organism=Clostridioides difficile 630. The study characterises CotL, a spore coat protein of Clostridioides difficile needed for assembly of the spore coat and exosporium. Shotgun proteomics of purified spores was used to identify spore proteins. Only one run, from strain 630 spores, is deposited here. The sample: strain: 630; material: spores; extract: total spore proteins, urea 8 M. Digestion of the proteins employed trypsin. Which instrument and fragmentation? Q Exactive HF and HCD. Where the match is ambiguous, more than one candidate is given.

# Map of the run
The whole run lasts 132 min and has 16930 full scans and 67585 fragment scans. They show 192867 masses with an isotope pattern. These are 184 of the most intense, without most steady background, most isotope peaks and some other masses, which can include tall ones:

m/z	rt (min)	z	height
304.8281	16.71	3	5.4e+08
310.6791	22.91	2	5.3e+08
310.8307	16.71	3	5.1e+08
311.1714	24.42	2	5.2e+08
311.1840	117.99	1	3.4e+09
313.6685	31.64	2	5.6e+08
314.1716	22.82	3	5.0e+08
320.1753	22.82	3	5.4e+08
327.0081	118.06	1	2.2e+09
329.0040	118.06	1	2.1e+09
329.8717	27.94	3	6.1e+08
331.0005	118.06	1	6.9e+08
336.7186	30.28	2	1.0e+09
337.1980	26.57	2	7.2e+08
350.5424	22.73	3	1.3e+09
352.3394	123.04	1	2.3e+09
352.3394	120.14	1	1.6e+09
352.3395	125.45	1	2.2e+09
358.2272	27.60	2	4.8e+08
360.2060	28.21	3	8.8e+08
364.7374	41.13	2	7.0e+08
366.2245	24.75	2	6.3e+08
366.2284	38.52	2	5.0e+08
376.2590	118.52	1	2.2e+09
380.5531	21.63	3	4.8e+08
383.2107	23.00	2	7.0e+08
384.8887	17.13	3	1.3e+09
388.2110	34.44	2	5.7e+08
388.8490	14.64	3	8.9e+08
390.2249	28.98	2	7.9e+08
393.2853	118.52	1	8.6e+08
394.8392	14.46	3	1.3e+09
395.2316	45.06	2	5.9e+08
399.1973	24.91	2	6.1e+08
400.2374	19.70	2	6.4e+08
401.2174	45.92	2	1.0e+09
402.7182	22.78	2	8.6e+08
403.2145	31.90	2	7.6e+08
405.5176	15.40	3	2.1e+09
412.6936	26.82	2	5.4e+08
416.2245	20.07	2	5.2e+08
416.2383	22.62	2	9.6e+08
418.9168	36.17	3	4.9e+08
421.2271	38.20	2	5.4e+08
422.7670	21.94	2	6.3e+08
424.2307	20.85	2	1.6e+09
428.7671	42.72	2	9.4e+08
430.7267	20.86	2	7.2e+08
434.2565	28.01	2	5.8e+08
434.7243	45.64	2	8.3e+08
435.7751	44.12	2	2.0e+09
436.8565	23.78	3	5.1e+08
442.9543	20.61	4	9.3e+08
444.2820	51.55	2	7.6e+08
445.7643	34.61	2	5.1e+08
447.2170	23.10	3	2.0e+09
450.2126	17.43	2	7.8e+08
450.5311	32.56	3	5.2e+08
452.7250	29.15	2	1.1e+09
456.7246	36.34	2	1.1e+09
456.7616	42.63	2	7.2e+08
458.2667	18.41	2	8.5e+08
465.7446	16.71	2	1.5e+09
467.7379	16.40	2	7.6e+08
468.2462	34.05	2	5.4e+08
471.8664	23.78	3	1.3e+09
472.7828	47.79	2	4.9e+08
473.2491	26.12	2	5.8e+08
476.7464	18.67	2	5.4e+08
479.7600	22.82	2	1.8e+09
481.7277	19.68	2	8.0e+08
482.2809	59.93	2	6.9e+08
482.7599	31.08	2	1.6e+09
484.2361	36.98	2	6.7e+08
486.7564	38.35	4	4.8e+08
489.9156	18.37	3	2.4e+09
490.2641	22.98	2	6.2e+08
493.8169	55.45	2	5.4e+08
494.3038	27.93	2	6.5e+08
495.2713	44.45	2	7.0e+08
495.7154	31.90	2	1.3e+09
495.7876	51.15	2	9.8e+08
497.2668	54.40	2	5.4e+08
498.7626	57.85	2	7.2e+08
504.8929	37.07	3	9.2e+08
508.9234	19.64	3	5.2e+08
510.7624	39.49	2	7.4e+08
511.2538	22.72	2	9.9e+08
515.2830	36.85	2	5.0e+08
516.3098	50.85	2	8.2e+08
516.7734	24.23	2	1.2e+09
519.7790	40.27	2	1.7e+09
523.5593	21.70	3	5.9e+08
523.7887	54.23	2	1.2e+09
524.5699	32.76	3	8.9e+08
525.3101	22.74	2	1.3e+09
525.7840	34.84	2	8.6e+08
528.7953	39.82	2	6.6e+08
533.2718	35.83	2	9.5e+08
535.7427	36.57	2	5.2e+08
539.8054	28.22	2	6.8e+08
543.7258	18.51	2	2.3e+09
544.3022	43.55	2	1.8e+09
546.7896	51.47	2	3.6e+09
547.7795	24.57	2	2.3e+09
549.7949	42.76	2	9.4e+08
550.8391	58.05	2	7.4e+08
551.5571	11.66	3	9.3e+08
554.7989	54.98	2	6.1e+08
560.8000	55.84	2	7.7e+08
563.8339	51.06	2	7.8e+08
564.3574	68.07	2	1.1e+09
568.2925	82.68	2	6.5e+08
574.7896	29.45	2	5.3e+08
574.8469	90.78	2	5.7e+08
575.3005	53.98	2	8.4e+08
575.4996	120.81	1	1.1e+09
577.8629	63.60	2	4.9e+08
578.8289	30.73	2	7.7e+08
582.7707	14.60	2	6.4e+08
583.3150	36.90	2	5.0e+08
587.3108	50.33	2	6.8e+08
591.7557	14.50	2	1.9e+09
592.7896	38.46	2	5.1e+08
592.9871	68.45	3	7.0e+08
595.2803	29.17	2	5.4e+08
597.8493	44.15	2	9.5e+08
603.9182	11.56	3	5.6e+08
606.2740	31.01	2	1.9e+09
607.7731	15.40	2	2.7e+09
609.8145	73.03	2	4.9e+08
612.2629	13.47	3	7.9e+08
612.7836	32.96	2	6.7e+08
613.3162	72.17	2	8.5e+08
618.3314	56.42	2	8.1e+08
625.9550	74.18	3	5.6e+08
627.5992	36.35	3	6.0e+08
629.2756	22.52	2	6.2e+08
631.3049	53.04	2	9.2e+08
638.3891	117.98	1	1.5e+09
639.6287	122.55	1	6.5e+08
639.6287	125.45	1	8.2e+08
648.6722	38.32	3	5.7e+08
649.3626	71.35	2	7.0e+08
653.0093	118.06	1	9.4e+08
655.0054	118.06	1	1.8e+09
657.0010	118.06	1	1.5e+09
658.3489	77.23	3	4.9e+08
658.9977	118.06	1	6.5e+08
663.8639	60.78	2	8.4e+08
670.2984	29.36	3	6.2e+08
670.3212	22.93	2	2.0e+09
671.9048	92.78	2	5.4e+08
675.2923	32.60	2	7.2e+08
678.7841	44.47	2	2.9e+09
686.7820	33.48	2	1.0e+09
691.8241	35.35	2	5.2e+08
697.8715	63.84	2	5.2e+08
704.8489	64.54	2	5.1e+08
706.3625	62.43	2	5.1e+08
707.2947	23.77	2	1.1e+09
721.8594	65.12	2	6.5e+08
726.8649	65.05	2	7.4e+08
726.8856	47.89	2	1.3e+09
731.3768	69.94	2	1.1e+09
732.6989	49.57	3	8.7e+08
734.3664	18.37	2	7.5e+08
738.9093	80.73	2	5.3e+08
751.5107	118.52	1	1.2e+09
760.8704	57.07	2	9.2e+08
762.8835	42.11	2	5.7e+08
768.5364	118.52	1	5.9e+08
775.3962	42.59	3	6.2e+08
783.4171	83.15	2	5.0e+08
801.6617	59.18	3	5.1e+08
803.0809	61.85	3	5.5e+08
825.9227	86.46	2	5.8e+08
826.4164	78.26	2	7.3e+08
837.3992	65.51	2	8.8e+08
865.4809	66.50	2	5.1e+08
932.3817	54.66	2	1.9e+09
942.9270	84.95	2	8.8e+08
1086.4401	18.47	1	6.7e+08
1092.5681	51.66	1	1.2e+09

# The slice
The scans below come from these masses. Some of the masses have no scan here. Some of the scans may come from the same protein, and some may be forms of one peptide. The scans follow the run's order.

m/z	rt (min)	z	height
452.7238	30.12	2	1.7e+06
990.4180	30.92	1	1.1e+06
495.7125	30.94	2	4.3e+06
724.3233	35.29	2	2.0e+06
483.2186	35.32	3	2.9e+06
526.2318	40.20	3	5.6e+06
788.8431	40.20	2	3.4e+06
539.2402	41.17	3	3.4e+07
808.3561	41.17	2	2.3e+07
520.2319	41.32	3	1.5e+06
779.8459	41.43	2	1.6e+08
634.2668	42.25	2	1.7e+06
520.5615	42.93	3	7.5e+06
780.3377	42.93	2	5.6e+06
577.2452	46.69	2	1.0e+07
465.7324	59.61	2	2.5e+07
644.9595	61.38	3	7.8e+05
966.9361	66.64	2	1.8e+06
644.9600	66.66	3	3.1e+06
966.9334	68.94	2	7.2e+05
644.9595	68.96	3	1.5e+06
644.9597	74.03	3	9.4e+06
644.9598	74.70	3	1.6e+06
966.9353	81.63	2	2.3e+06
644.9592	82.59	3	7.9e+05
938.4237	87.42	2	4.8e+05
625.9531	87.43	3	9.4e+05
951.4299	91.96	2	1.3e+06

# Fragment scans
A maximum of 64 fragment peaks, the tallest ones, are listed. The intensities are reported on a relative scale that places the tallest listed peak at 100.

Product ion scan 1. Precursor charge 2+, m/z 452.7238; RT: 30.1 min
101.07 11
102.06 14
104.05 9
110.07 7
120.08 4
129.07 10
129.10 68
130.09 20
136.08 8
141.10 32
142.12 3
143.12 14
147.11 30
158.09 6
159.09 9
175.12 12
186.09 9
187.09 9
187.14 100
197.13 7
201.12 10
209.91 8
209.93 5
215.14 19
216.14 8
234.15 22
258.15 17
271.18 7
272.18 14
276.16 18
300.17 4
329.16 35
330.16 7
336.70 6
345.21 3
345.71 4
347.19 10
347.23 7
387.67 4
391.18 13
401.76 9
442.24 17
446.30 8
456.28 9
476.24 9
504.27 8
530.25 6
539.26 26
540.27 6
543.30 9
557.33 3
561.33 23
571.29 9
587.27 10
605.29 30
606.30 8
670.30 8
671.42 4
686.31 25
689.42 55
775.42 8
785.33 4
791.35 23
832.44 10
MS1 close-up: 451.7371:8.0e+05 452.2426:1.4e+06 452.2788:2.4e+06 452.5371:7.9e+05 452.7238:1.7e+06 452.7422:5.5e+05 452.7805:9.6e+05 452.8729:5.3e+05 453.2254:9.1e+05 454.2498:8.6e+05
Putative IDs:
  LWEEAEK, 0.99
Protein: Uncharacterized protein (CD630_15810, Q186D6)
What each peak is:
y1 147.11
y2 276.16
y3 347.19
y4 476.24
y5 605.29
y6 791.35
b2 300.17
y1-H2O 129.10
y1-NH3 130.09
y2-H2O 258.15
y3-NH3 330.16
y5-H2O 587.27
y6-NH3++ 387.67
a2 272.18
immonium E 102.06
immonium W 159.09
Probably mixed in: RGDIEDMSNYR (3+), giving y1 175.12, b3 329.16, b4 442.24, y4 539.26, b5 571.29, y5 670.30, b6 686.31, y6 785.33

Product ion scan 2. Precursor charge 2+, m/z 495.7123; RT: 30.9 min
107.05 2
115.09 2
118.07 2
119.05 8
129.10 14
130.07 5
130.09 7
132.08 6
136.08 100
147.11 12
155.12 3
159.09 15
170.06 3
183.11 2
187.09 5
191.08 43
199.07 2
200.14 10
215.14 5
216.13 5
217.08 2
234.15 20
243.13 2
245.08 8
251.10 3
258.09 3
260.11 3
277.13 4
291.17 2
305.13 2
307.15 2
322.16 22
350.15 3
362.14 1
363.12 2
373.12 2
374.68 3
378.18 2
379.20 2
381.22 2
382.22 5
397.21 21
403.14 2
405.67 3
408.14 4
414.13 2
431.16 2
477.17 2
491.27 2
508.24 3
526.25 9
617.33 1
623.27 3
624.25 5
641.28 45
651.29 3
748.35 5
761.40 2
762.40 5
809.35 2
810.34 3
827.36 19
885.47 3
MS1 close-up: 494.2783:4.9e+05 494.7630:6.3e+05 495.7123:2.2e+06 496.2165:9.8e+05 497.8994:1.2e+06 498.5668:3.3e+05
Putative IDs:
  YWDEYSK, 0.99
Protein: Uncharacterized protein (CD630_15810, Q186D6)
What each peak is:
y1 147.11
y2 234.15
y3 397.21
y4 526.25
y5 641.28
y6 827.36
b2 350.15
y1-H2O 129.10
y1-NH3 130.09
y2-H2O 216.13
y3-H2O 379.20
y4-H2O 508.24
y5-H2O 623.27
y5-NH3 624.25
y6-H2O 809.35
y6-NH3 810.34
y6-NH3++ 405.67
a2 322.16
DE-CO internal 217.08
DE internal 245.08
YS internal 251.10
DEY internal 408.14
WDE internal 431.16
immonium Y 136.08
immonium W 159.09

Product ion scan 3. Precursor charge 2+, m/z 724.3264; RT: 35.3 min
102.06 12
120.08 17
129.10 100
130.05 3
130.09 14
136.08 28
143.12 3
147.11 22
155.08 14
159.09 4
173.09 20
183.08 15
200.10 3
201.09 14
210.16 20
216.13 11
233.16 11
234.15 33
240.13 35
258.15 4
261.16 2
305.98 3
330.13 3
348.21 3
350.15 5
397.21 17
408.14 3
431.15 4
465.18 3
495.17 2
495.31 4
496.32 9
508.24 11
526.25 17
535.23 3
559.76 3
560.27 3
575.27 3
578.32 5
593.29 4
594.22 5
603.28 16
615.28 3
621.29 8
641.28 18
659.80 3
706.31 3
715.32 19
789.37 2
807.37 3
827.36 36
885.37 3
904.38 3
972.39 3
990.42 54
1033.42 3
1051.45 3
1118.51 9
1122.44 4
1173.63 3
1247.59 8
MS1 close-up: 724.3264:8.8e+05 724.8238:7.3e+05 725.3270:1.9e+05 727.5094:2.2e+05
Compared with scan 2, this peptide measures about 457.23 Da heavier. The peaks in common include scan 2's y1, y2, y3, y4, y5 and y6. Moved by the same mass: that scan's b2 to 807.37 (b6 here).
Putative IDs:
  EAEKYWDEYSK, 0.90
Protein: Uncharacterized protein (CD630_15810, Q186D6)
What each peak is:
y1 147.11
y2 234.15
y3 397.21
y4 526.25
y5 641.28
y6 827.36
y7 990.42
y8 1118.51
y8++ 559.76
y10++ 659.80
b2 201.09
b3 330.13
b5 621.29
b6 807.37
b8 1051.45
y1-H2O 129.10
y1-NH3 130.09
y2-H2O 216.13
y4-H2O 508.24
y9-H2O++ 615.28
b2-H2O 183.08
b5-H2O 603.28
b7-H2O 904.38
b8-H2O 1033.42
a1 102.06
a2 173.09
prec-H2O++ 715.32
EK-H2O internal 240.13
EK internal 258.15
YW internal 350.15
DEY internal 408.14
WDE internal 431.15
YWD internal 465.18
DEYS internal 495.17
YWDE internal 594.22
immonium Y 136.08
immonium W 159.09

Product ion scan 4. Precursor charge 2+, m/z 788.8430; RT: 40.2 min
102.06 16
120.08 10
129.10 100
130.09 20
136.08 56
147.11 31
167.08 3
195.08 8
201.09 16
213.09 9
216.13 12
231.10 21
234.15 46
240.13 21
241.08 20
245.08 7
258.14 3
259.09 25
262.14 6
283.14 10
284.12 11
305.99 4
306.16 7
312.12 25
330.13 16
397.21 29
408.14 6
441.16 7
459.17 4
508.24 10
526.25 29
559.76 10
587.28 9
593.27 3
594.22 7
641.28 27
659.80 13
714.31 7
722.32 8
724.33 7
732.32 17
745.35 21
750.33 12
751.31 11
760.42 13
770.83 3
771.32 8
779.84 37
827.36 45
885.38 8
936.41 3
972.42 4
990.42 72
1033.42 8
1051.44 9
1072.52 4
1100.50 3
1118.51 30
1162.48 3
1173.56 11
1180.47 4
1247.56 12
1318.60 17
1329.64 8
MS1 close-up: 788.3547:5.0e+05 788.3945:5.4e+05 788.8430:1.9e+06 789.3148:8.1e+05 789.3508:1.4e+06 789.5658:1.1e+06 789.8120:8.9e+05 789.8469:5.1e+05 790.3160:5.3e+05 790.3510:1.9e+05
Relative to scan 3, this peptide measures about 129.03 Da heavier. The peaks in common include scan 3's y3, y4, y5, y6, y7, y8, y8++ and y10++. Moved by the same mass: that scan's b2 to 330.13 (b3 here), b3 to 459.17 (b4 here), b5 to 750.33 (b6 here), b6 to 936.41 (b7 here), b8 to 1180.47 (b9 here).
Putative IDs:
  EEAEKYWDEYSK, 0.99
Protein: Uncharacterized protein (CD630_15810, Q186D6)
What each peak is:
y1 147.11
y2 234.15
y3 397.21
y4 526.25
y5 641.28
y6 827.36
y7 990.42
y8 1118.51
y8++ 559.76
y9 1247.56
y10 1318.60
y10++ 659.80
y11++ 724.33
b2 259.09
b3 330.13
b4 459.17
b6 750.33
b7 936.41
b8 1051.44
b9 1180.47
y1-H2O 129.10
y1-NH3 130.09
y2-H2O 216.13
y4-H2O 508.24
y7-H2O 972.42
y8-H2O 1100.50
b2-H2O 241.08
b3-H2O 312.12
b4-H2O 441.16
b6-H2O 732.32
b8-H2O 1033.42
b9-H2O 1162.48
a1 102.06
a2 231.10
prec-H2O++ 779.84
EA internal 201.09
EK-H2O internal 240.13
DE internal 245.08
EK internal 258.14
DEY internal 408.14
KYWD internal 593.27
YWDE internal 594.22
immonium Y 136.08

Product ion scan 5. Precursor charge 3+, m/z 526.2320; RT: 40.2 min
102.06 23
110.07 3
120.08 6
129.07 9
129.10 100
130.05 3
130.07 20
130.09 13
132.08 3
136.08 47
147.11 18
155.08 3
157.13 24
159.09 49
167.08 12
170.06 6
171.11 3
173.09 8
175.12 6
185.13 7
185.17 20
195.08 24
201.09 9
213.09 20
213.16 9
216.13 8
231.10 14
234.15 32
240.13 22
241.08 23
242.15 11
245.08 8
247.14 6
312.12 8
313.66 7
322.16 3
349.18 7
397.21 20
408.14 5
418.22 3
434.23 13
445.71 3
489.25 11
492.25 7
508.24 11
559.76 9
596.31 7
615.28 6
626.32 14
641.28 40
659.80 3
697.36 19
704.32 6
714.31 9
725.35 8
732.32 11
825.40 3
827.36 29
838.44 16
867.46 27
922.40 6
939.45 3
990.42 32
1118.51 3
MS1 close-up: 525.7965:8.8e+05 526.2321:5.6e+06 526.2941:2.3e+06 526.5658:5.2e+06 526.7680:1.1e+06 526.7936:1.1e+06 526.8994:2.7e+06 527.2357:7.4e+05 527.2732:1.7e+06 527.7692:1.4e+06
Same neutral mass as scan 4, in a different charge state and at about the same time. Recurring here: scan 4's y2, y3, y5, y6, y7, y8, y8++ and y10++.
Putative IDs:
  EEAEKYWDEYSK, 0.99
Protein: Uncharacterized protein (CD630_15810, Q186D6)
What each peak is:
y1 147.11
y2 234.15
y3 397.21
y5 641.28
y6 827.36
y7 990.42
y8 1118.51
y8++ 559.76
y10++ 659.80
y1-H2O 129.10
y1-NH3 130.09
y2-H2O 216.13
y4-H2O 508.24
y9-H2O++ 615.28
b2-H2O 241.08
b3-H2O 312.12
b6-H2O 732.32
a1 102.06
a2 231.10
EA-CO internal 173.09
EA internal 201.09
DE internal 245.08
DEY internal 408.14
AEKY internal 492.25
immonium Y 136.08
immonium W 159.09

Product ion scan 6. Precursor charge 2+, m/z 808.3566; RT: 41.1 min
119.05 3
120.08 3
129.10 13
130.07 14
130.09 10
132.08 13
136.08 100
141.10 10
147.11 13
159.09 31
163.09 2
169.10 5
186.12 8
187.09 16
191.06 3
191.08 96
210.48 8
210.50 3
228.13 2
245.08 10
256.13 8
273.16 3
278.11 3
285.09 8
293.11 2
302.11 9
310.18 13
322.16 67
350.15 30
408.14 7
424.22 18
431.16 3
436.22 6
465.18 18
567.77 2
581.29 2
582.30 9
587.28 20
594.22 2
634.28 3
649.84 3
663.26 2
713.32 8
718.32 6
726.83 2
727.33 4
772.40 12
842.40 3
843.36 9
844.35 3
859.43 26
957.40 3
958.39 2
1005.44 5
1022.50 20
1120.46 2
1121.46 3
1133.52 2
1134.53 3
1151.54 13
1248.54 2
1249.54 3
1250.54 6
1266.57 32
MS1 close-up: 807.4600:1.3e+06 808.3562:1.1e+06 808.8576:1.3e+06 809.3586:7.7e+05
Against scan 2, the neutral mass is about 625.29 Da heavier. The peaks in common include that scan's b2 and y1. Moved by the same mass: that scan's y2 to 859.43 (y6 here), y3 to 1022.50 (y7 here), y4 to 1151.54 (y8 here), y5 to 1266.57 (y9 here).
Putative IDs:
  YWDEYSK(cam)YNYK, 0.90
Protein: Uncharacterized protein (CD630_15810, Q186D6)
What each peak is:
y1 147.11
y2 310.18
y3 424.22
y4 587.28
y5 772.40
y6 859.43
y7 1022.50
y8 1151.54
y9 1266.57
y10++ 726.83
b2 350.15
b3 465.18
b4 594.22
y1-H2O 129.10
y1-NH3 130.09
y8-H2O 1133.52
y9-NH3 1249.54
y10-NH3++ 718.32
a2 322.16
DE internal 245.08
SK(cam) internal 273.16
YN internal 278.11
EY internal 293.11
WD internal 302.11
DEY internal 408.14
WDE internal 431.16
YSK(cam) internal 436.22
immonium Y 136.08
immonium W 159.09
y10++ M+1 727.33

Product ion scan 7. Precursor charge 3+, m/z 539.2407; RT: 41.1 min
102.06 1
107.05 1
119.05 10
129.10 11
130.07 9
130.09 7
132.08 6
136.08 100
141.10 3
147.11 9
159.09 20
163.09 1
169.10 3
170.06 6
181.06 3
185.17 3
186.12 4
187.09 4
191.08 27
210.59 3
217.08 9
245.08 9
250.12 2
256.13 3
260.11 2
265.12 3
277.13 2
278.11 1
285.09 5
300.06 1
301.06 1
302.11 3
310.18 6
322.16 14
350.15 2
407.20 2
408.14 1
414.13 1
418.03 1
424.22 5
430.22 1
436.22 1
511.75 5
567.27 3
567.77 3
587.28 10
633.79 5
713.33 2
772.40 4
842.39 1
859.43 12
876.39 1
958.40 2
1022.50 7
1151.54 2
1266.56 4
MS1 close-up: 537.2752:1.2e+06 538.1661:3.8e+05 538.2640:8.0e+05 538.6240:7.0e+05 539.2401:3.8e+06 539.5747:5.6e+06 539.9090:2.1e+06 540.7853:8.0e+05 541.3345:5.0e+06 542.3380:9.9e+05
The same neutral mass as scan 6, in a different charge state and at about the same time. Recurring here: that scan's y2, y3, y4, y5, y6, y7, y8 and y9.
Putative IDs:
  YWDEYSK(cam)YNYK, 0.90
Protein: Uncharacterized protein (CD630_15810, Q186D6)
What each peak is:
y1 147.11
y2 310.18
y3 424.22
y4 587.28
y5 772.40
y6 859.43
y6++ 430.22
y7 1022.50
y7++ 511.75
y8 1151.54
y9 1266.56
y9++ 633.79
b2 350.15
y1-H2O 129.10
y1-NH3 130.09
y3-NH3 407.20
y8-H2O++ 567.27
a2 322.16
DE-CO internal 217.08
DE internal 245.08
YN-CO internal 250.12
YN internal 278.11
WD internal 302.11
DEY internal 408.14
YSK(cam) internal 436.22
immonium E 102.06
immonium Y 136.08
immonium W 159.09
y8-H2O++ M+1 567.77

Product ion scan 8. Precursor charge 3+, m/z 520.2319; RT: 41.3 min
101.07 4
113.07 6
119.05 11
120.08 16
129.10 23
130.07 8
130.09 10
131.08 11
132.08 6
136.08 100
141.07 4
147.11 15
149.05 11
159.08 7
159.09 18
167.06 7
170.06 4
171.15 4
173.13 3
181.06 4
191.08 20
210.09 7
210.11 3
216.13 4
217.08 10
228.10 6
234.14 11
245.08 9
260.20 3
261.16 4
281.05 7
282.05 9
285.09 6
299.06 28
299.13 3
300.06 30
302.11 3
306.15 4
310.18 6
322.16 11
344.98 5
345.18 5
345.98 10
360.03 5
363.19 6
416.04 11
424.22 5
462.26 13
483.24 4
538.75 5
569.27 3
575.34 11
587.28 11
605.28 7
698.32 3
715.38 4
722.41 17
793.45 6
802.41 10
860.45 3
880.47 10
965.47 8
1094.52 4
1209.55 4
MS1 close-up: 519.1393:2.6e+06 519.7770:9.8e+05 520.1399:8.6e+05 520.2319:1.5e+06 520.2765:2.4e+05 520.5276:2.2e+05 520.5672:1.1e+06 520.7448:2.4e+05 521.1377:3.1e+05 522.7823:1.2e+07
Against scan 6, this peptide measures about 57.02 Da lighter. Recurring here: that scan's y1, y2, y3 and y4. Moved by the same mass: scan 6's y5 to 715.38, y6 to 802.41, y7 to 965.47, y8 to 1094.52, y9 to 1209.55.
Putative IDs:
  YWDEYSKYNYK, 0.99
Protein: Uncharacterized protein (CD630_15810, Q186D6)
What each peak is:
y1 147.11
y2 310.18
y3 424.22
y4 587.28
y5 715.38
y6 802.41
y7 965.47
y7++ 483.24
y8 1094.52
y9 1209.55
y9++ 605.28
y10++ 698.32
y1-H2O 129.10
y1-NH3 130.09
y4-H2O 569.27
y8-H2O++ 538.75
a2 322.16
immonium Y 136.08
immonium W 159.09

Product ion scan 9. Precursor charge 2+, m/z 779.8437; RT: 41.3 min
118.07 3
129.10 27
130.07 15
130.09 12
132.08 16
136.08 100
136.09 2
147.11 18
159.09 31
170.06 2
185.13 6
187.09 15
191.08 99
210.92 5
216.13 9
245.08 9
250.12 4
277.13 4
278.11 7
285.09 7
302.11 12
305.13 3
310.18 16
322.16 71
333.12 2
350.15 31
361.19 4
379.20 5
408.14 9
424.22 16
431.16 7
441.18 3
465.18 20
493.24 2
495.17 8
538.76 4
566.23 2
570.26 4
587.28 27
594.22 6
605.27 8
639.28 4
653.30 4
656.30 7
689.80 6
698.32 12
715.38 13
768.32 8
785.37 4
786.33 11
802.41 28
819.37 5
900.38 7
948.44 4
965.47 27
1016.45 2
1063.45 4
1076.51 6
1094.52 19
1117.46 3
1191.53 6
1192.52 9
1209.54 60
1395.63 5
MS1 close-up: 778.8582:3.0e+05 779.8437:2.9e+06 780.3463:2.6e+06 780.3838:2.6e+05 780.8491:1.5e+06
The same neutral mass as scan 8, at another charge and at about the same time. The peaks in common include that scan's y4, y5, y6, y7, y8, y9, y9++ and y10++.
Putative IDs:
  YWDEYSKYNYK, 0.99
Protein: Uncharacterized protein (CD630_15810, Q186D6)
What each peak is:
y1 147.11
y2 310.18
y3 424.22
y4 587.28
y5 715.38
y6 802.41
y7 965.47
y8 1094.52
y9 1209.54
y9++ 605.27
y10 1395.63
y10++ 698.32
b2 350.15
b3 465.18
b4 594.22
y1-H2O 129.10
y1-NH3 130.09
y4-NH3 570.26
y7-NH3 948.44
y8-H2O 1076.51
y8-H2O++ 538.76
y9-H2O 1191.53
y9-NH3 1192.52
y10-NH3++ 689.80
b8-H2O 1117.46
a2 322.16
a4 566.23
SK internal 216.13
DE internal 245.08
YN-CO internal 250.12
YN internal 278.11
WD internal 302.11
YSK-H2O internal 361.19
YSK internal 379.20
DEY internal 408.14
WDE internal 431.16
YNY internal 441.18
SKYN internal 493.24
DEYS internal 495.17
immonium Y 136.08
immonium W 159.09

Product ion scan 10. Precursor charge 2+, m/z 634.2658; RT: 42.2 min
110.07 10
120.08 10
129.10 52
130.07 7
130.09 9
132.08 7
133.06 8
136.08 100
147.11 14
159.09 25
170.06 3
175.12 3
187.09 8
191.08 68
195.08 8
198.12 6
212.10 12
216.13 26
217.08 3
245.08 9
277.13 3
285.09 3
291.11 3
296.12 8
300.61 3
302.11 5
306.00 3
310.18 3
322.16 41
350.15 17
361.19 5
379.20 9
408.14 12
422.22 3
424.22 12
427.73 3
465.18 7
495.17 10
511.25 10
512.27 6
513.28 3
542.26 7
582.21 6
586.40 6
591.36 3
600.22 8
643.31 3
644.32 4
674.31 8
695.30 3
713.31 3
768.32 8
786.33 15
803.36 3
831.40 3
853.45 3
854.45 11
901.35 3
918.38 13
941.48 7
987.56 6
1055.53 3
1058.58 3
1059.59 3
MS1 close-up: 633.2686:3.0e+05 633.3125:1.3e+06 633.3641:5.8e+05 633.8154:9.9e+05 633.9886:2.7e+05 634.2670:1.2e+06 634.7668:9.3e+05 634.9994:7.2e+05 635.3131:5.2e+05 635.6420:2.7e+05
Against scan 2, the neutral mass is about 277.11 Da heavier. Recurring here: scan 2's b2. Moved by the same mass: that scan's y1 to 424.22 (y3 here), y2 to 511.25 (y4 here), y3 to 674.31 (y5 here), y4 to 803.36 (y6 here), y5 to 918.38 (y7 here).
Putative IDs:
  YWDEYSKYN, 0.99
Protein: Uncharacterized protein (CD630_15810, Q186D6)
What each peak is:
y1 133.06
y2 296.12
y3 424.22
y4 511.25
y5 674.31
y6 803.36
y7 918.38
b2 350.15
b3 465.18
y6-NH3 786.33
y7-NH3 901.35
a2 322.16
YSK-H2O internal 361.19
YSK internal 379.20
DEY internal 408.14
DEYS internal 495.17
YSKY internal 542.26
immonium Y 136.08
immonium W 159.09

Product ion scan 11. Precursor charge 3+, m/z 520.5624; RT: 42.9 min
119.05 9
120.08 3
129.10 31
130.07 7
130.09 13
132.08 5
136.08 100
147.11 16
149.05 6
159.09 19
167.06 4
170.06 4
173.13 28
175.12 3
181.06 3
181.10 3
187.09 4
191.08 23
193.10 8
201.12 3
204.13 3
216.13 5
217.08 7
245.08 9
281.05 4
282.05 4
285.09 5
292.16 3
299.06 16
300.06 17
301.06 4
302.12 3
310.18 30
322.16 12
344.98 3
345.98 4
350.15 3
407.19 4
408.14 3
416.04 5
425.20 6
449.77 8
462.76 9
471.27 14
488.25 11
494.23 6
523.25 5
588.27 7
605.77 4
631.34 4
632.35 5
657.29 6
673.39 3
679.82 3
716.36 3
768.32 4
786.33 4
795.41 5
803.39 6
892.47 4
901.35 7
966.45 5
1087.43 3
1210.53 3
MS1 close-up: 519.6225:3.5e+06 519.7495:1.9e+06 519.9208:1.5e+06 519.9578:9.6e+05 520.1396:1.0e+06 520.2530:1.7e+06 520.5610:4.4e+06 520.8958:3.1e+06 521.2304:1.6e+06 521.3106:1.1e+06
Against scan 8, the neutral mass is about 0.99 Da heavier. Recurring here: that scan's y1 and y2. Shifted by that mass: scan 8's y3 to 425.20, y4 to 588.27, y5 to 716.36, y6 to 803.39, y7 to 966.45.
Putative IDs:
  YWDEYSKYN(deam)YK, 0.98
Protein: Uncharacterized protein (CD630_15810, Q186D6)
What each peak is:
y1 147.11
y2 310.18
y3 425.20
y4 588.27
y5 716.36
y6 803.39
y7 966.45
y9 1210.53
y9++ 605.77
b2 350.15
y1-H2O 129.10
y1-NH3 130.09
y2-H2O 292.16
y3-H2O 407.19
a2 322.16
SKYN(deam) internal 494.23
immonium Y 136.08
immonium W 159.09

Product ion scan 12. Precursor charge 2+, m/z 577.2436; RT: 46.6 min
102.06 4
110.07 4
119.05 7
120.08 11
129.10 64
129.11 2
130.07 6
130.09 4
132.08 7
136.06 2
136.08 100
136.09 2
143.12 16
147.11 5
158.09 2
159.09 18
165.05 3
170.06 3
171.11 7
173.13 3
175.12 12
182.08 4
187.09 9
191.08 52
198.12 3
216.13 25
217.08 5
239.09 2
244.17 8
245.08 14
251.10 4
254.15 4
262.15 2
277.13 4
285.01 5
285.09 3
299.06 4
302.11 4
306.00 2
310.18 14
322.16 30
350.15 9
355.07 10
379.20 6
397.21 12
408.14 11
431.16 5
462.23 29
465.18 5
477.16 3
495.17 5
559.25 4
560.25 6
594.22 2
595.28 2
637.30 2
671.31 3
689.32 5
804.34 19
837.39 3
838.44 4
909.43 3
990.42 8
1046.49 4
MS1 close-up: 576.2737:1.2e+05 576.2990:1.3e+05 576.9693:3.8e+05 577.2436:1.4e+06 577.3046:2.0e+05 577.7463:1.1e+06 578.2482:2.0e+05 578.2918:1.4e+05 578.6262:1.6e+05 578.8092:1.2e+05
Against scan 10, this peptide measures about 114.04 Da lighter. Shared peaks include scan 10's b2 and b3. Shifted by that mass: that scan's y2 to 182.08 (y1 here), y3 to 310.18 (y2 here), y4 to 397.21 (y3 here), y6 to 689.32 (y5 here), y7 to 804.34 (y6 here).
Putative IDs:
  YWDEYSKY, 0.99
Protein: Uncharacterized protein (CD630_15810, Q186D6)
What each peak is:
y1 182.08
y2 310.18
y3 397.21
y5 689.32
y6 804.34
y7 990.42
b2 350.15
b3 465.18
b4 594.22
y3-H2O 379.20
y5-H2O 671.31
a2 322.16
DEY internal 408.14
WDE internal 431.16
DEYS internal 495.17
immonium E 102.06
immonium Y 136.08
immonium W 159.09

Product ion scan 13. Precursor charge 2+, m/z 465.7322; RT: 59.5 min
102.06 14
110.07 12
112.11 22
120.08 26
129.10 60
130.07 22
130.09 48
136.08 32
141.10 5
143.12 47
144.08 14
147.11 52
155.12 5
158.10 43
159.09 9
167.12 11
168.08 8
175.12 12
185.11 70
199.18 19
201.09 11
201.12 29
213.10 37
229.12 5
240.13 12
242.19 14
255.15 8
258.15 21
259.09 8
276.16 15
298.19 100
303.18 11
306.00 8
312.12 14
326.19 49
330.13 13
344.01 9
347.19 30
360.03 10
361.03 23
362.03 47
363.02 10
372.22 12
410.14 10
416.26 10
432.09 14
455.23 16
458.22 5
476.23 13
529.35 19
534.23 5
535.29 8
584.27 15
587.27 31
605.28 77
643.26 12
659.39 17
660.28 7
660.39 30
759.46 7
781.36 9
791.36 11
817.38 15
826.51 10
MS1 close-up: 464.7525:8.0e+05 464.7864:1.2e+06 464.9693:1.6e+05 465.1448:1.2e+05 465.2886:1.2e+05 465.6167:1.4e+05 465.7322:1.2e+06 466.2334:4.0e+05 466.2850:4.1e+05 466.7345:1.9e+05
Against scan 1, this peptide measures about 26.02 Da heavier. The peaks in common include scan 1's y1, y2, y3, y4, y5 and y6. Shifted by that mass: scan 1's b2 to 326.19.
Putative IDs:
  (+26)-LWEEAEK, 0.85
  other, 0.15
Protein: Uncharacterized protein (CD630_15810, Q186D6)
What each peak is:
y1 147.11
y2 276.16
y3 347.19
y4 476.23
y5 605.28
y6 791.36
b2 326.19
b3 455.23
b4 584.27
y1-H2O 129.10
y1-NH3 130.09
y2-H2O 258.15
y4-H2O 458.22
y5-H2O 587.27
a1 112.11
a2 298.19
EEA-H2O internal 312.12
EEA internal 330.13
immonium E 102.06
immonium W 159.09

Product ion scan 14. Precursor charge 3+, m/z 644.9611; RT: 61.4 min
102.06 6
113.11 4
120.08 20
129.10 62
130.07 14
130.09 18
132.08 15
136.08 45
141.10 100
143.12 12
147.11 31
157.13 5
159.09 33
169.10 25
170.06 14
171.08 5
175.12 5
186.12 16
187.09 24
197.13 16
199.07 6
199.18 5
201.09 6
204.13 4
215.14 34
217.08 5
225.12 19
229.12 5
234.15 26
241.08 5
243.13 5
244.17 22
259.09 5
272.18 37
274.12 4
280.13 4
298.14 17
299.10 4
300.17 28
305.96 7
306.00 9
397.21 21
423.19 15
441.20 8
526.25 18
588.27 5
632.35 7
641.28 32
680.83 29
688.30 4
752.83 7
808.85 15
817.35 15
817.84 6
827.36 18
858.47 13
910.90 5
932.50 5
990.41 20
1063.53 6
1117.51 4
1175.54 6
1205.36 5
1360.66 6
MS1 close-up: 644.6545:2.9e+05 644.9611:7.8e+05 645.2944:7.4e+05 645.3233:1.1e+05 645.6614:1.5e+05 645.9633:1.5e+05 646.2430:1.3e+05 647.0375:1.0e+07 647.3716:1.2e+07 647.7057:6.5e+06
Against scan 5, the neutral mass is about 356.19 Da heavier. The peaks in common include that scan's y1, y2, y3, y5, y6 and y7.
Putative IDs:
  LWEEAEK(cam)YWDEYSK, 0.90
Protein: Uncharacterized protein (CD630_15810, Q186D6)
What each peak is:
y1 147.11
y2 234.15
y3 397.21
y4 526.25
y5 641.28
y6 827.36
y7 990.41
y8 1175.54
y8++ 588.27
y11++ 752.83
y12++ 817.35
b2 300.17
y1-H2O 129.10
y1-NH3 130.09
y12-NH3++ 808.85
a2 272.18
immonium E 102.06
immonium Y 136.08
immonium W 159.09

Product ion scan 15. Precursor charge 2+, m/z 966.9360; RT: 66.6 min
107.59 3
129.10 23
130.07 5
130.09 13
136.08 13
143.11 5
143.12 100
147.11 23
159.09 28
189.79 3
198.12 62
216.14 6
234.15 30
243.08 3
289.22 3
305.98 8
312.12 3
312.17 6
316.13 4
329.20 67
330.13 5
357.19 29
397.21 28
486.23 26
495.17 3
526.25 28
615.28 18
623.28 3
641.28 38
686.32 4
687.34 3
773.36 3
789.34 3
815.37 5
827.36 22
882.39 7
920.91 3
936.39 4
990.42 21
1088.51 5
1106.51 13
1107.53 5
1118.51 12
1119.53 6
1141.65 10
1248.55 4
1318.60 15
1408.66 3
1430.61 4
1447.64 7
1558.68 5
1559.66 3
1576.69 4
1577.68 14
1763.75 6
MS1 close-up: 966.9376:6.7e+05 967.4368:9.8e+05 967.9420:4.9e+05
Same neutral mass as scan 14, at another charge, but 5 min later. A modification may sit on another residue here, which would move the fragments between the two sites. Shared peaks include scan 14's y1, y2, y3, y4, y5, y6 and y7.
Putative IDs:
  (cam)-LWEEAEKYWDEYSK, 0.70
  other, 0.30
Protein: Uncharacterized protein (CD630_15810, Q186D6), if the peptide is right
What each peak is:
y1 147.11
y2 234.15
y3 397.21
y4 526.25
y5 641.28
y6 827.36
y7 990.42
y8 1118.51
y10 1318.60
y11 1447.64
y12 1576.69
b2 357.19
b3 486.23
b4 615.28
b5 686.32
b6 815.37
b8 1106.51
y1-H2O 129.10
y1-NH3 130.09
y2-H2O 216.14
y5-H2O 623.28
y11-NH3 1430.61
y12-H2O 1558.68
y12-NH3 1559.66
b8-H2O 1088.51
a1 143.12
a2 329.20
EEA-H2O internal 312.12
WE internal 316.13
EEA internal 330.13
DEYS internal 495.17
immonium Y 136.08
immonium W 159.09

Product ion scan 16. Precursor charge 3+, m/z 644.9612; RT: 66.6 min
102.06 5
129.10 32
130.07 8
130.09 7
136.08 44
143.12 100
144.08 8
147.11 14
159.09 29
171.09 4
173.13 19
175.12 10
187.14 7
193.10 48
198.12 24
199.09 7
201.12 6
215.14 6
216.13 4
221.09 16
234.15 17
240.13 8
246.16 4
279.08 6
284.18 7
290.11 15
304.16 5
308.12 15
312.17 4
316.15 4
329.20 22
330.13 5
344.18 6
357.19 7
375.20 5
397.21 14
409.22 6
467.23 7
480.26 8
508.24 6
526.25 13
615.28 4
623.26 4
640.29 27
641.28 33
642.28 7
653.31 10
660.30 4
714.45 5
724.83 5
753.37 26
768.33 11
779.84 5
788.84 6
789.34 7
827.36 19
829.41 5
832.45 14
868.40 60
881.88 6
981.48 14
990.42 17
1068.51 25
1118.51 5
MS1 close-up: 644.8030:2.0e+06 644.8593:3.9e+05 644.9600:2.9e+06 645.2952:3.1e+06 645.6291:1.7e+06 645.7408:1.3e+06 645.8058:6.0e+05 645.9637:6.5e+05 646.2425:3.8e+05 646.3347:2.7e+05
Same precursor as scan 14, but 5 min later. A modification may sit on another residue here, which would move the fragments between the two sites. The peaks in common include that scan's y1, y2, y3, y4, y5, y6 and y7.
Putative IDs:
  (cam)-LWEEAEKYWDEYSK, 0.85
  other, 0.15
Protein: Uncharacterized protein (CD630_15810, Q186D6)
What each peak is:
y1 147.11
y2 234.15
y3 397.21
y4 526.25
y5 641.28
y6 827.36
y7 990.42
y8 1118.51
y12++ 788.84
y13++ 881.88
b2 357.19
b4 615.28
y1-H2O 129.10
y1-NH3 130.09
y2-H2O 216.13
y4-H2O 508.24
y5-H2O 623.26
y12-H2O++ 779.84
a1 143.12
a2 329.20
EEA internal 330.13
immonium E 102.06
immonium Y 136.08
immonium W 159.09
y12++ M+1 789.34

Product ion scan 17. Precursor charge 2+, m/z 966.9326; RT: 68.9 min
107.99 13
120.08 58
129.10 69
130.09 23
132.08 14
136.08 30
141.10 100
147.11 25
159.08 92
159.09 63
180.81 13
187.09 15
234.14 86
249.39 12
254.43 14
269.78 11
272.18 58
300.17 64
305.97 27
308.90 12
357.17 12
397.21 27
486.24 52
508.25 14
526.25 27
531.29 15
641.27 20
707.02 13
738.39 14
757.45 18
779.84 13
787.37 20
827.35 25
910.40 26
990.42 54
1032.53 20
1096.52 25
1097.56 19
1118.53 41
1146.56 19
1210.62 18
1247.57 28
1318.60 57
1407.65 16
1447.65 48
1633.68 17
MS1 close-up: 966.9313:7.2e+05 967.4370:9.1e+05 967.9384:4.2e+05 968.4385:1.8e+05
The same neutral mass as scan 14, at another charge, but 8 min later. A modification may sit on another residue here, which would move the fragments between the two sites. Recurring here: that scan's b2, y1, y2, y3, y4, y5, y6 and y7.
Putative IDs:
  LWE(cam)EAEKYWDEYSK, 0.90
Protein: Uncharacterized protein (CD630_15810, Q186D6)
What each peak is:
y1 147.11
y2 234.14
y3 397.21
y4 526.25
y5 641.27
y6 827.35
y7 990.42
y8 1118.53
y9 1247.57
y10 1318.60
y11 1447.65
y12 1633.68
y13++ 910.40
b2 300.17
b3 486.24
b10 1407.65
y1-H2O 129.10
y1-NH3 130.09
y4-H2O 508.25
a2 272.18
immonium Y 136.08
immonium W 159.09

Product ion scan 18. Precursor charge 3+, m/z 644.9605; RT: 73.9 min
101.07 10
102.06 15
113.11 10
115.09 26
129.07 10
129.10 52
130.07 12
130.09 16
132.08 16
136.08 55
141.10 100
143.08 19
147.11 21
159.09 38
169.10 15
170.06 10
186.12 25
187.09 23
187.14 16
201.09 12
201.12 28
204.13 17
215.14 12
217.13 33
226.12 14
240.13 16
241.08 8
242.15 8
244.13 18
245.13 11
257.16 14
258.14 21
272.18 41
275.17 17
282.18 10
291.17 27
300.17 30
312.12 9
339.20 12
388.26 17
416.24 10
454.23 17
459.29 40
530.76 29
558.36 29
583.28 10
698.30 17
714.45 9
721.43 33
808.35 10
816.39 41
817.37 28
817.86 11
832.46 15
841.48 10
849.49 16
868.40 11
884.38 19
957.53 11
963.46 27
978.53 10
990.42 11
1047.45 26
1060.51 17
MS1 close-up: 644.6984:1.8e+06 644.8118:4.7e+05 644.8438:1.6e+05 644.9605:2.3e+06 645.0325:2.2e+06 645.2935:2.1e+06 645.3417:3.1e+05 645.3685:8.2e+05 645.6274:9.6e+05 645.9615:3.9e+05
Putative IDs: unidentified

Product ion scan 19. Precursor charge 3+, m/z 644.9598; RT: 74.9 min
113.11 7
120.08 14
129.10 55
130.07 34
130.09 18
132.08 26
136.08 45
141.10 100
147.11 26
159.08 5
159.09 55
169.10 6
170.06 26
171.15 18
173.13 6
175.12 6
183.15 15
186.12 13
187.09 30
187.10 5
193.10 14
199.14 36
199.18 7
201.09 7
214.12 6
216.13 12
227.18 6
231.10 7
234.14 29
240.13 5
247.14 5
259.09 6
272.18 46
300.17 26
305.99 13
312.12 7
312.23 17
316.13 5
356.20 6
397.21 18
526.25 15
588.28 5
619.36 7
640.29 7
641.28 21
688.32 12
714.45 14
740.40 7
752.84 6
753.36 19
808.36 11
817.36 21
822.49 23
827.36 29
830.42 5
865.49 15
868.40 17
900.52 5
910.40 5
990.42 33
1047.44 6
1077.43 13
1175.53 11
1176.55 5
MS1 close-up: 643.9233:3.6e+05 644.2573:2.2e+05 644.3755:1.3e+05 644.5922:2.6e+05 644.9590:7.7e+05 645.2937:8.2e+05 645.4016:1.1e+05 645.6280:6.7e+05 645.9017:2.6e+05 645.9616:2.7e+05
The same precursor as scan 14, but 14 min later. Shared peaks include that scan's y4, y5, y6, y7, y8, y8++, y11++ and y12++.
Putative IDs:
  LWEEAEK(cam)YWDEYSK, 0.75
  other, 0.25
Protein: Uncharacterized protein (CD630_15810, Q186D6), if the peptide is right
What each peak is:
y1 147.11
y2 234.14
y3 397.21
y4 526.25
y5 641.28
y6 827.36
y7 990.42
y8 1175.53
y8++ 588.28
y10++ 688.32
y11++ 752.84
y12++ 817.36
y13++ 910.40
b2 300.17
y1-H2O 129.10
y1-NH3 130.09
y2-H2O 216.13
y12-H2O++ 808.36
a2 272.18
EA internal 201.09
EE-CO internal 231.10
EE internal 259.09
WE internal 316.13
immonium Y 136.08
immonium W 159.09

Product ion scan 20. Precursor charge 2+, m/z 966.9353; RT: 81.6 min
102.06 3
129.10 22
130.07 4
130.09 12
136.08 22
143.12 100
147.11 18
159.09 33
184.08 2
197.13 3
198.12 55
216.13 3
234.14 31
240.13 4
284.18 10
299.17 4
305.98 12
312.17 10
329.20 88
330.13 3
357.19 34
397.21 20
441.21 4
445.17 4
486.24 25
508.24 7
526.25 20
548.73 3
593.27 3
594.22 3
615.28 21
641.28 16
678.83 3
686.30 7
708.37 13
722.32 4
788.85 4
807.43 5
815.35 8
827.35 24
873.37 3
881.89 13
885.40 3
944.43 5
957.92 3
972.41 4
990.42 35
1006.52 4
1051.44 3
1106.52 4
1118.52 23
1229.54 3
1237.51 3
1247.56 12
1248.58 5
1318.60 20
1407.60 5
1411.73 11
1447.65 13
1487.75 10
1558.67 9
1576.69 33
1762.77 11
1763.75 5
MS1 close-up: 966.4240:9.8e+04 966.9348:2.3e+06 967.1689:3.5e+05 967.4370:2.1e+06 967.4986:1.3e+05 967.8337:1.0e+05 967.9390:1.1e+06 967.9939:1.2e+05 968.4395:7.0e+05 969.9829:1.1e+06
The same precursor as scan 17, but 13 min later. A modification may sit on another residue here, which would move the fragments between the two sites. Shared peaks include that scan's y4, y5, y6, y7, y8, y9, y10 and y11.
Putative IDs:
  (cam)-LWEEAEKYWDEYSK, 0.85
  other, 0.15
Protein: Uncharacterized protein (CD630_15810, Q186D6)
What each peak is:
y1 147.11
y2 234.14
y3 397.21
y4 526.25
y5 641.28
y6 827.35
y7 990.42
y8 1118.52
y9 1247.56
y10 1318.60
y11 1447.65
y12 1576.69
y12++ 788.85
y13 1762.77
y13++ 881.89
b2 357.19
b3 486.24
b4 615.28
b5 686.30
b6 815.35
b8 1106.52
b10 1407.60
y1-H2O 129.10
y1-NH3 130.09
y2-H2O 216.13
y4-H2O 508.24
y7-H2O 972.41
y9-H2O 1229.54
y12-H2O 1558.67
y13-NH3++ 873.37
a1 143.12
a2 329.20
prec-H2O++ 957.92
EEA internal 330.13
WEE internal 445.17
KYWD internal 593.27
YWDE internal 594.22
immonium E 102.06
immonium Y 136.08
immonium W 159.09

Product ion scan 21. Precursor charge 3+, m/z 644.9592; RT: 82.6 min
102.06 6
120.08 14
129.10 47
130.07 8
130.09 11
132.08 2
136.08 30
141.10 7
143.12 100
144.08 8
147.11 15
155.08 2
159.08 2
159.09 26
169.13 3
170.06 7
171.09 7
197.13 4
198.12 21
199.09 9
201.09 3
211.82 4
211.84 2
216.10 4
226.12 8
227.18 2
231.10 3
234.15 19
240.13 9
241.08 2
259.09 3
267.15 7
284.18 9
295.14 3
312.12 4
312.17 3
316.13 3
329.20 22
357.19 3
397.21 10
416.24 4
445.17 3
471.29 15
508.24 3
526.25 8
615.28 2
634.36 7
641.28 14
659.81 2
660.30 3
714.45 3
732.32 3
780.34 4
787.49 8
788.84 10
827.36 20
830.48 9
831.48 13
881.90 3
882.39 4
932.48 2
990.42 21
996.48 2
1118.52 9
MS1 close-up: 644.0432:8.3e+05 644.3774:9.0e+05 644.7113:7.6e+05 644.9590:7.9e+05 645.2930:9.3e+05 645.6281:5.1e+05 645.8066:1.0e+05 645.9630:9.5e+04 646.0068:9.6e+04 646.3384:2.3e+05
Same neutral mass as scan 20, in a different charge state. Recurring here: scan 20's y3, y4, y5, y6, y7, y8, y12++ and y13++.
Putative IDs:
  (cam)-LWEEAEKYWDEYSK, 0.90
Protein: Uncharacterized protein (CD630_15810, Q186D6)
What each peak is:
y1 147.11
y2 234.15
y3 397.21
y4 526.25
y5 641.28
y6 827.36
y7 990.42
y8 1118.52
y10++ 659.81
y12++ 788.84
y13++ 881.90
b2 357.19
b4 615.28
y1-H2O 129.10
y1-NH3 130.09
y4-H2O 508.24
y12-NH3++ 780.34
a1 143.12
a2 329.20
EA internal 201.09
EE-CO internal 231.10
EE-H2O internal 241.08
EE internal 259.09
WE internal 316.13
WEE internal 445.17
immonium E 102.06
immonium Y 136.08
immonium W 159.09
y10++ M+1 660.30

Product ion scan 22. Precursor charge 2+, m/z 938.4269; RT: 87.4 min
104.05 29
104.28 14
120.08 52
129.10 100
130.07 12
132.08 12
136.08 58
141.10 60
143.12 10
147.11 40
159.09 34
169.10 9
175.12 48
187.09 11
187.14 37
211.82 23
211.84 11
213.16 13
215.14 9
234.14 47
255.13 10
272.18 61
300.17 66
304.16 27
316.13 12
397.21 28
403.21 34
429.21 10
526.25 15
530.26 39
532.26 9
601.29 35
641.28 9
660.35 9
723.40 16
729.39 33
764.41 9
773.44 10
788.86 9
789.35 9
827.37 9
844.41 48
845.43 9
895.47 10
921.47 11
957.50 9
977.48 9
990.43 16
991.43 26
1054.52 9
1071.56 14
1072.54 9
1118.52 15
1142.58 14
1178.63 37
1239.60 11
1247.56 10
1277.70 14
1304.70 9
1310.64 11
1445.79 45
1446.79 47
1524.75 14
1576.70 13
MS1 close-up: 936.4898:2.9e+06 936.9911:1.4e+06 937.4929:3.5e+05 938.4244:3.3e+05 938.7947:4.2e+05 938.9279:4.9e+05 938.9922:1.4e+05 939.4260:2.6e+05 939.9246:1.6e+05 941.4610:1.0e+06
Against scan 17, the neutral mass is about 57.01 Da lighter. Recurring here: that scan's y2, y3, y4, y5, y6, y7, y8 and y9. Shifted by that mass: that scan's y12 to 1576.70.
Putative IDs:
  LWEEAEKYWDEYSK, 0.99
Protein: Uncharacterized protein (CD630_15810, Q186D6)
What each peak is:
y1 147.11
y2 234.14
y3 397.21
y4 526.25
y5 641.28
y6 827.37
y7 990.43
y8 1118.52
y9 1247.56
y12 1576.70
b2 300.17
b3 429.21
y1-H2O 129.10
a2 272.18
immonium Y 136.08
immonium W 159.09
Probably mixed in: LGMEPAVYELLKEPMR (2+), giving y1 175.12, y5 660.35, y9 1178.63, y10 1277.70, y12 1445.79

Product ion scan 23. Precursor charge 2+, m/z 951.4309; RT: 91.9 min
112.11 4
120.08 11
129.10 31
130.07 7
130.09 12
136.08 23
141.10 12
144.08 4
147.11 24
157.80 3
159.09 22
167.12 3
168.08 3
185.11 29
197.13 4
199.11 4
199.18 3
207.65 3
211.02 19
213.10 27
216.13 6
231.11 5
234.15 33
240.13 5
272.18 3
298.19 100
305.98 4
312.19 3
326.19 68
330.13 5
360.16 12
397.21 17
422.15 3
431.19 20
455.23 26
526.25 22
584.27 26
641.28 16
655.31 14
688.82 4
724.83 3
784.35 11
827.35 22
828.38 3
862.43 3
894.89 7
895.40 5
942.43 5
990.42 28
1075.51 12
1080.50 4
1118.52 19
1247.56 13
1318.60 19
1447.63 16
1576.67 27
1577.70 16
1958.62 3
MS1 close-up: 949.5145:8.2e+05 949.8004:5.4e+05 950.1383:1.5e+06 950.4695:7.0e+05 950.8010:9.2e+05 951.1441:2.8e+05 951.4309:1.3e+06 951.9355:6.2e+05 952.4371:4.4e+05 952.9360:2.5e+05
Relative to scan 22, the neutral mass is about 26.01 Da heavier. Recurring here: scan 22's y3, y4, y5, y6, y7, y8, y9 and y12. Shifted by that mass: that scan's b2 to 326.19, b3 to 455.23.
Putative IDs:
  (+26)-LWEEAEKYWDEYSK, 0.75
  other, 0.25
Protein: Uncharacterized protein (CD630_15810, Q186D6), if the peptide is right
What each peak is:
y1 147.11
y2 234.15
y3 397.21
y4 526.25
y5 641.28
y6 827.35
y7 990.42
y8 1118.52
y9 1247.56
y10 1318.60
y11 1447.63
y12 1576.67
b2 326.19
b3 455.23
b4 584.27
b5 655.31
b6 784.35
b8 1075.51
b10++ 688.82
y1-H2O 129.10
y1-NH3 130.09
y2-H2O 216.13
b7-NH3 895.40
a1 112.11
a2 298.19
prec-H2O++ 942.43
EEA internal 330.13
immonium Y 136.08
immonium W 159.09

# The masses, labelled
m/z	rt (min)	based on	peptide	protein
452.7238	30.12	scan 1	LWEEAEK	Uncharacterized protein (Q186D6)
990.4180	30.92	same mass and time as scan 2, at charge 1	YWDEYSK	Uncharacterized protein (Q186D6)
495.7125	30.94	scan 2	YWDEYSK	Uncharacterized protein (Q186D6)
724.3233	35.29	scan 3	EAEKYWDEYSK	Uncharacterized protein (Q186D6)
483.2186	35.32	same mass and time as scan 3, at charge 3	EAEKYWDEYSK	Uncharacterized protein (Q186D6)
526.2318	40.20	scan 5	EEAEKYWDEYSK	Uncharacterized protein (Q186D6)
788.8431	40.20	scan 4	EEAEKYWDEYSK	Uncharacterized protein (Q186D6)
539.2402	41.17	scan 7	YWDEYSK(cam)YNYK	Uncharacterized protein (Q186D6)
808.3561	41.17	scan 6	YWDEYSK(cam)YNYK	Uncharacterized protein (Q186D6)
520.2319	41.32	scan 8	YWDEYSKYNYK	Uncharacterized protein (Q186D6)
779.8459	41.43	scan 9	YWDEYSKYNYK	Uncharacterized protein (Q186D6)
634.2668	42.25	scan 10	YWDEYSKYN	Uncharacterized protein (Q186D6)
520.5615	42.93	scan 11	YWDEYSKYN(deam)YK	Uncharacterized protein (Q186D6)
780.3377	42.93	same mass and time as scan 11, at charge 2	YWDEYSKYN(deam)YK	Uncharacterized protein (Q186D6)
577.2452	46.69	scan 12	YWDEYSKY	Uncharacterized protein (Q186D6)
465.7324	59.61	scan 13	(+26)-LWEEAEK	Uncharacterized protein (Q186D6)
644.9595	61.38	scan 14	LWEEAEK(cam)YWDEYSK	Uncharacterized protein (Q186D6)
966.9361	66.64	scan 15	(cam)-LWEEAEKYWDEYSK (uncertain)	Uncharacterized protein (Q186D6), if the peptide is right
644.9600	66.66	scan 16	(cam)-LWEEAEKYWDEYSK	Uncharacterized protein (Q186D6)
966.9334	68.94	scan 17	LWE(cam)EAEKYWDEYSK	Uncharacterized protein (Q186D6)
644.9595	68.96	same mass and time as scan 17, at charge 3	LWE(cam)EAEKYWDEYSK	Uncharacterized protein (Q186D6)
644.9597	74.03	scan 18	unassigned	-
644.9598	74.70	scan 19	LWEEAEK(cam)YWDEYSK (uncertain)	Uncharacterized protein (Q186D6), if the peptide is right
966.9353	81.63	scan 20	(cam)-LWEEAEKYWDEYSK	Uncharacterized protein (Q186D6)
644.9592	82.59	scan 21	(cam)-LWEEAEKYWDEYSK	Uncharacterized protein (Q186D6)
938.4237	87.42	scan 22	LWEEAEKYWDEYSK	Uncharacterized protein (Q186D6)
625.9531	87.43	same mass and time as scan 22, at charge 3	LWEEAEKYWDEYSK	Uncharacterized protein (Q186D6)
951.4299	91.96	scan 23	(+26)-LWEEAEKYWDEYSK (uncertain)	Uncharacterized protein (Q186D6), if the peptide is right

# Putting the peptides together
- Scans 1, 2, 3, 4, 5, 6, 7, 8, 9, 10, 11, 12, 13, 14, 16, 17, 20, 21 and 22: 8 peptides of Uncharacterized protein (CD630_15810, Q186D6). These scans cover residues 96-113 of its 160 residues. Scans 15, 19 and 23 may belong here too.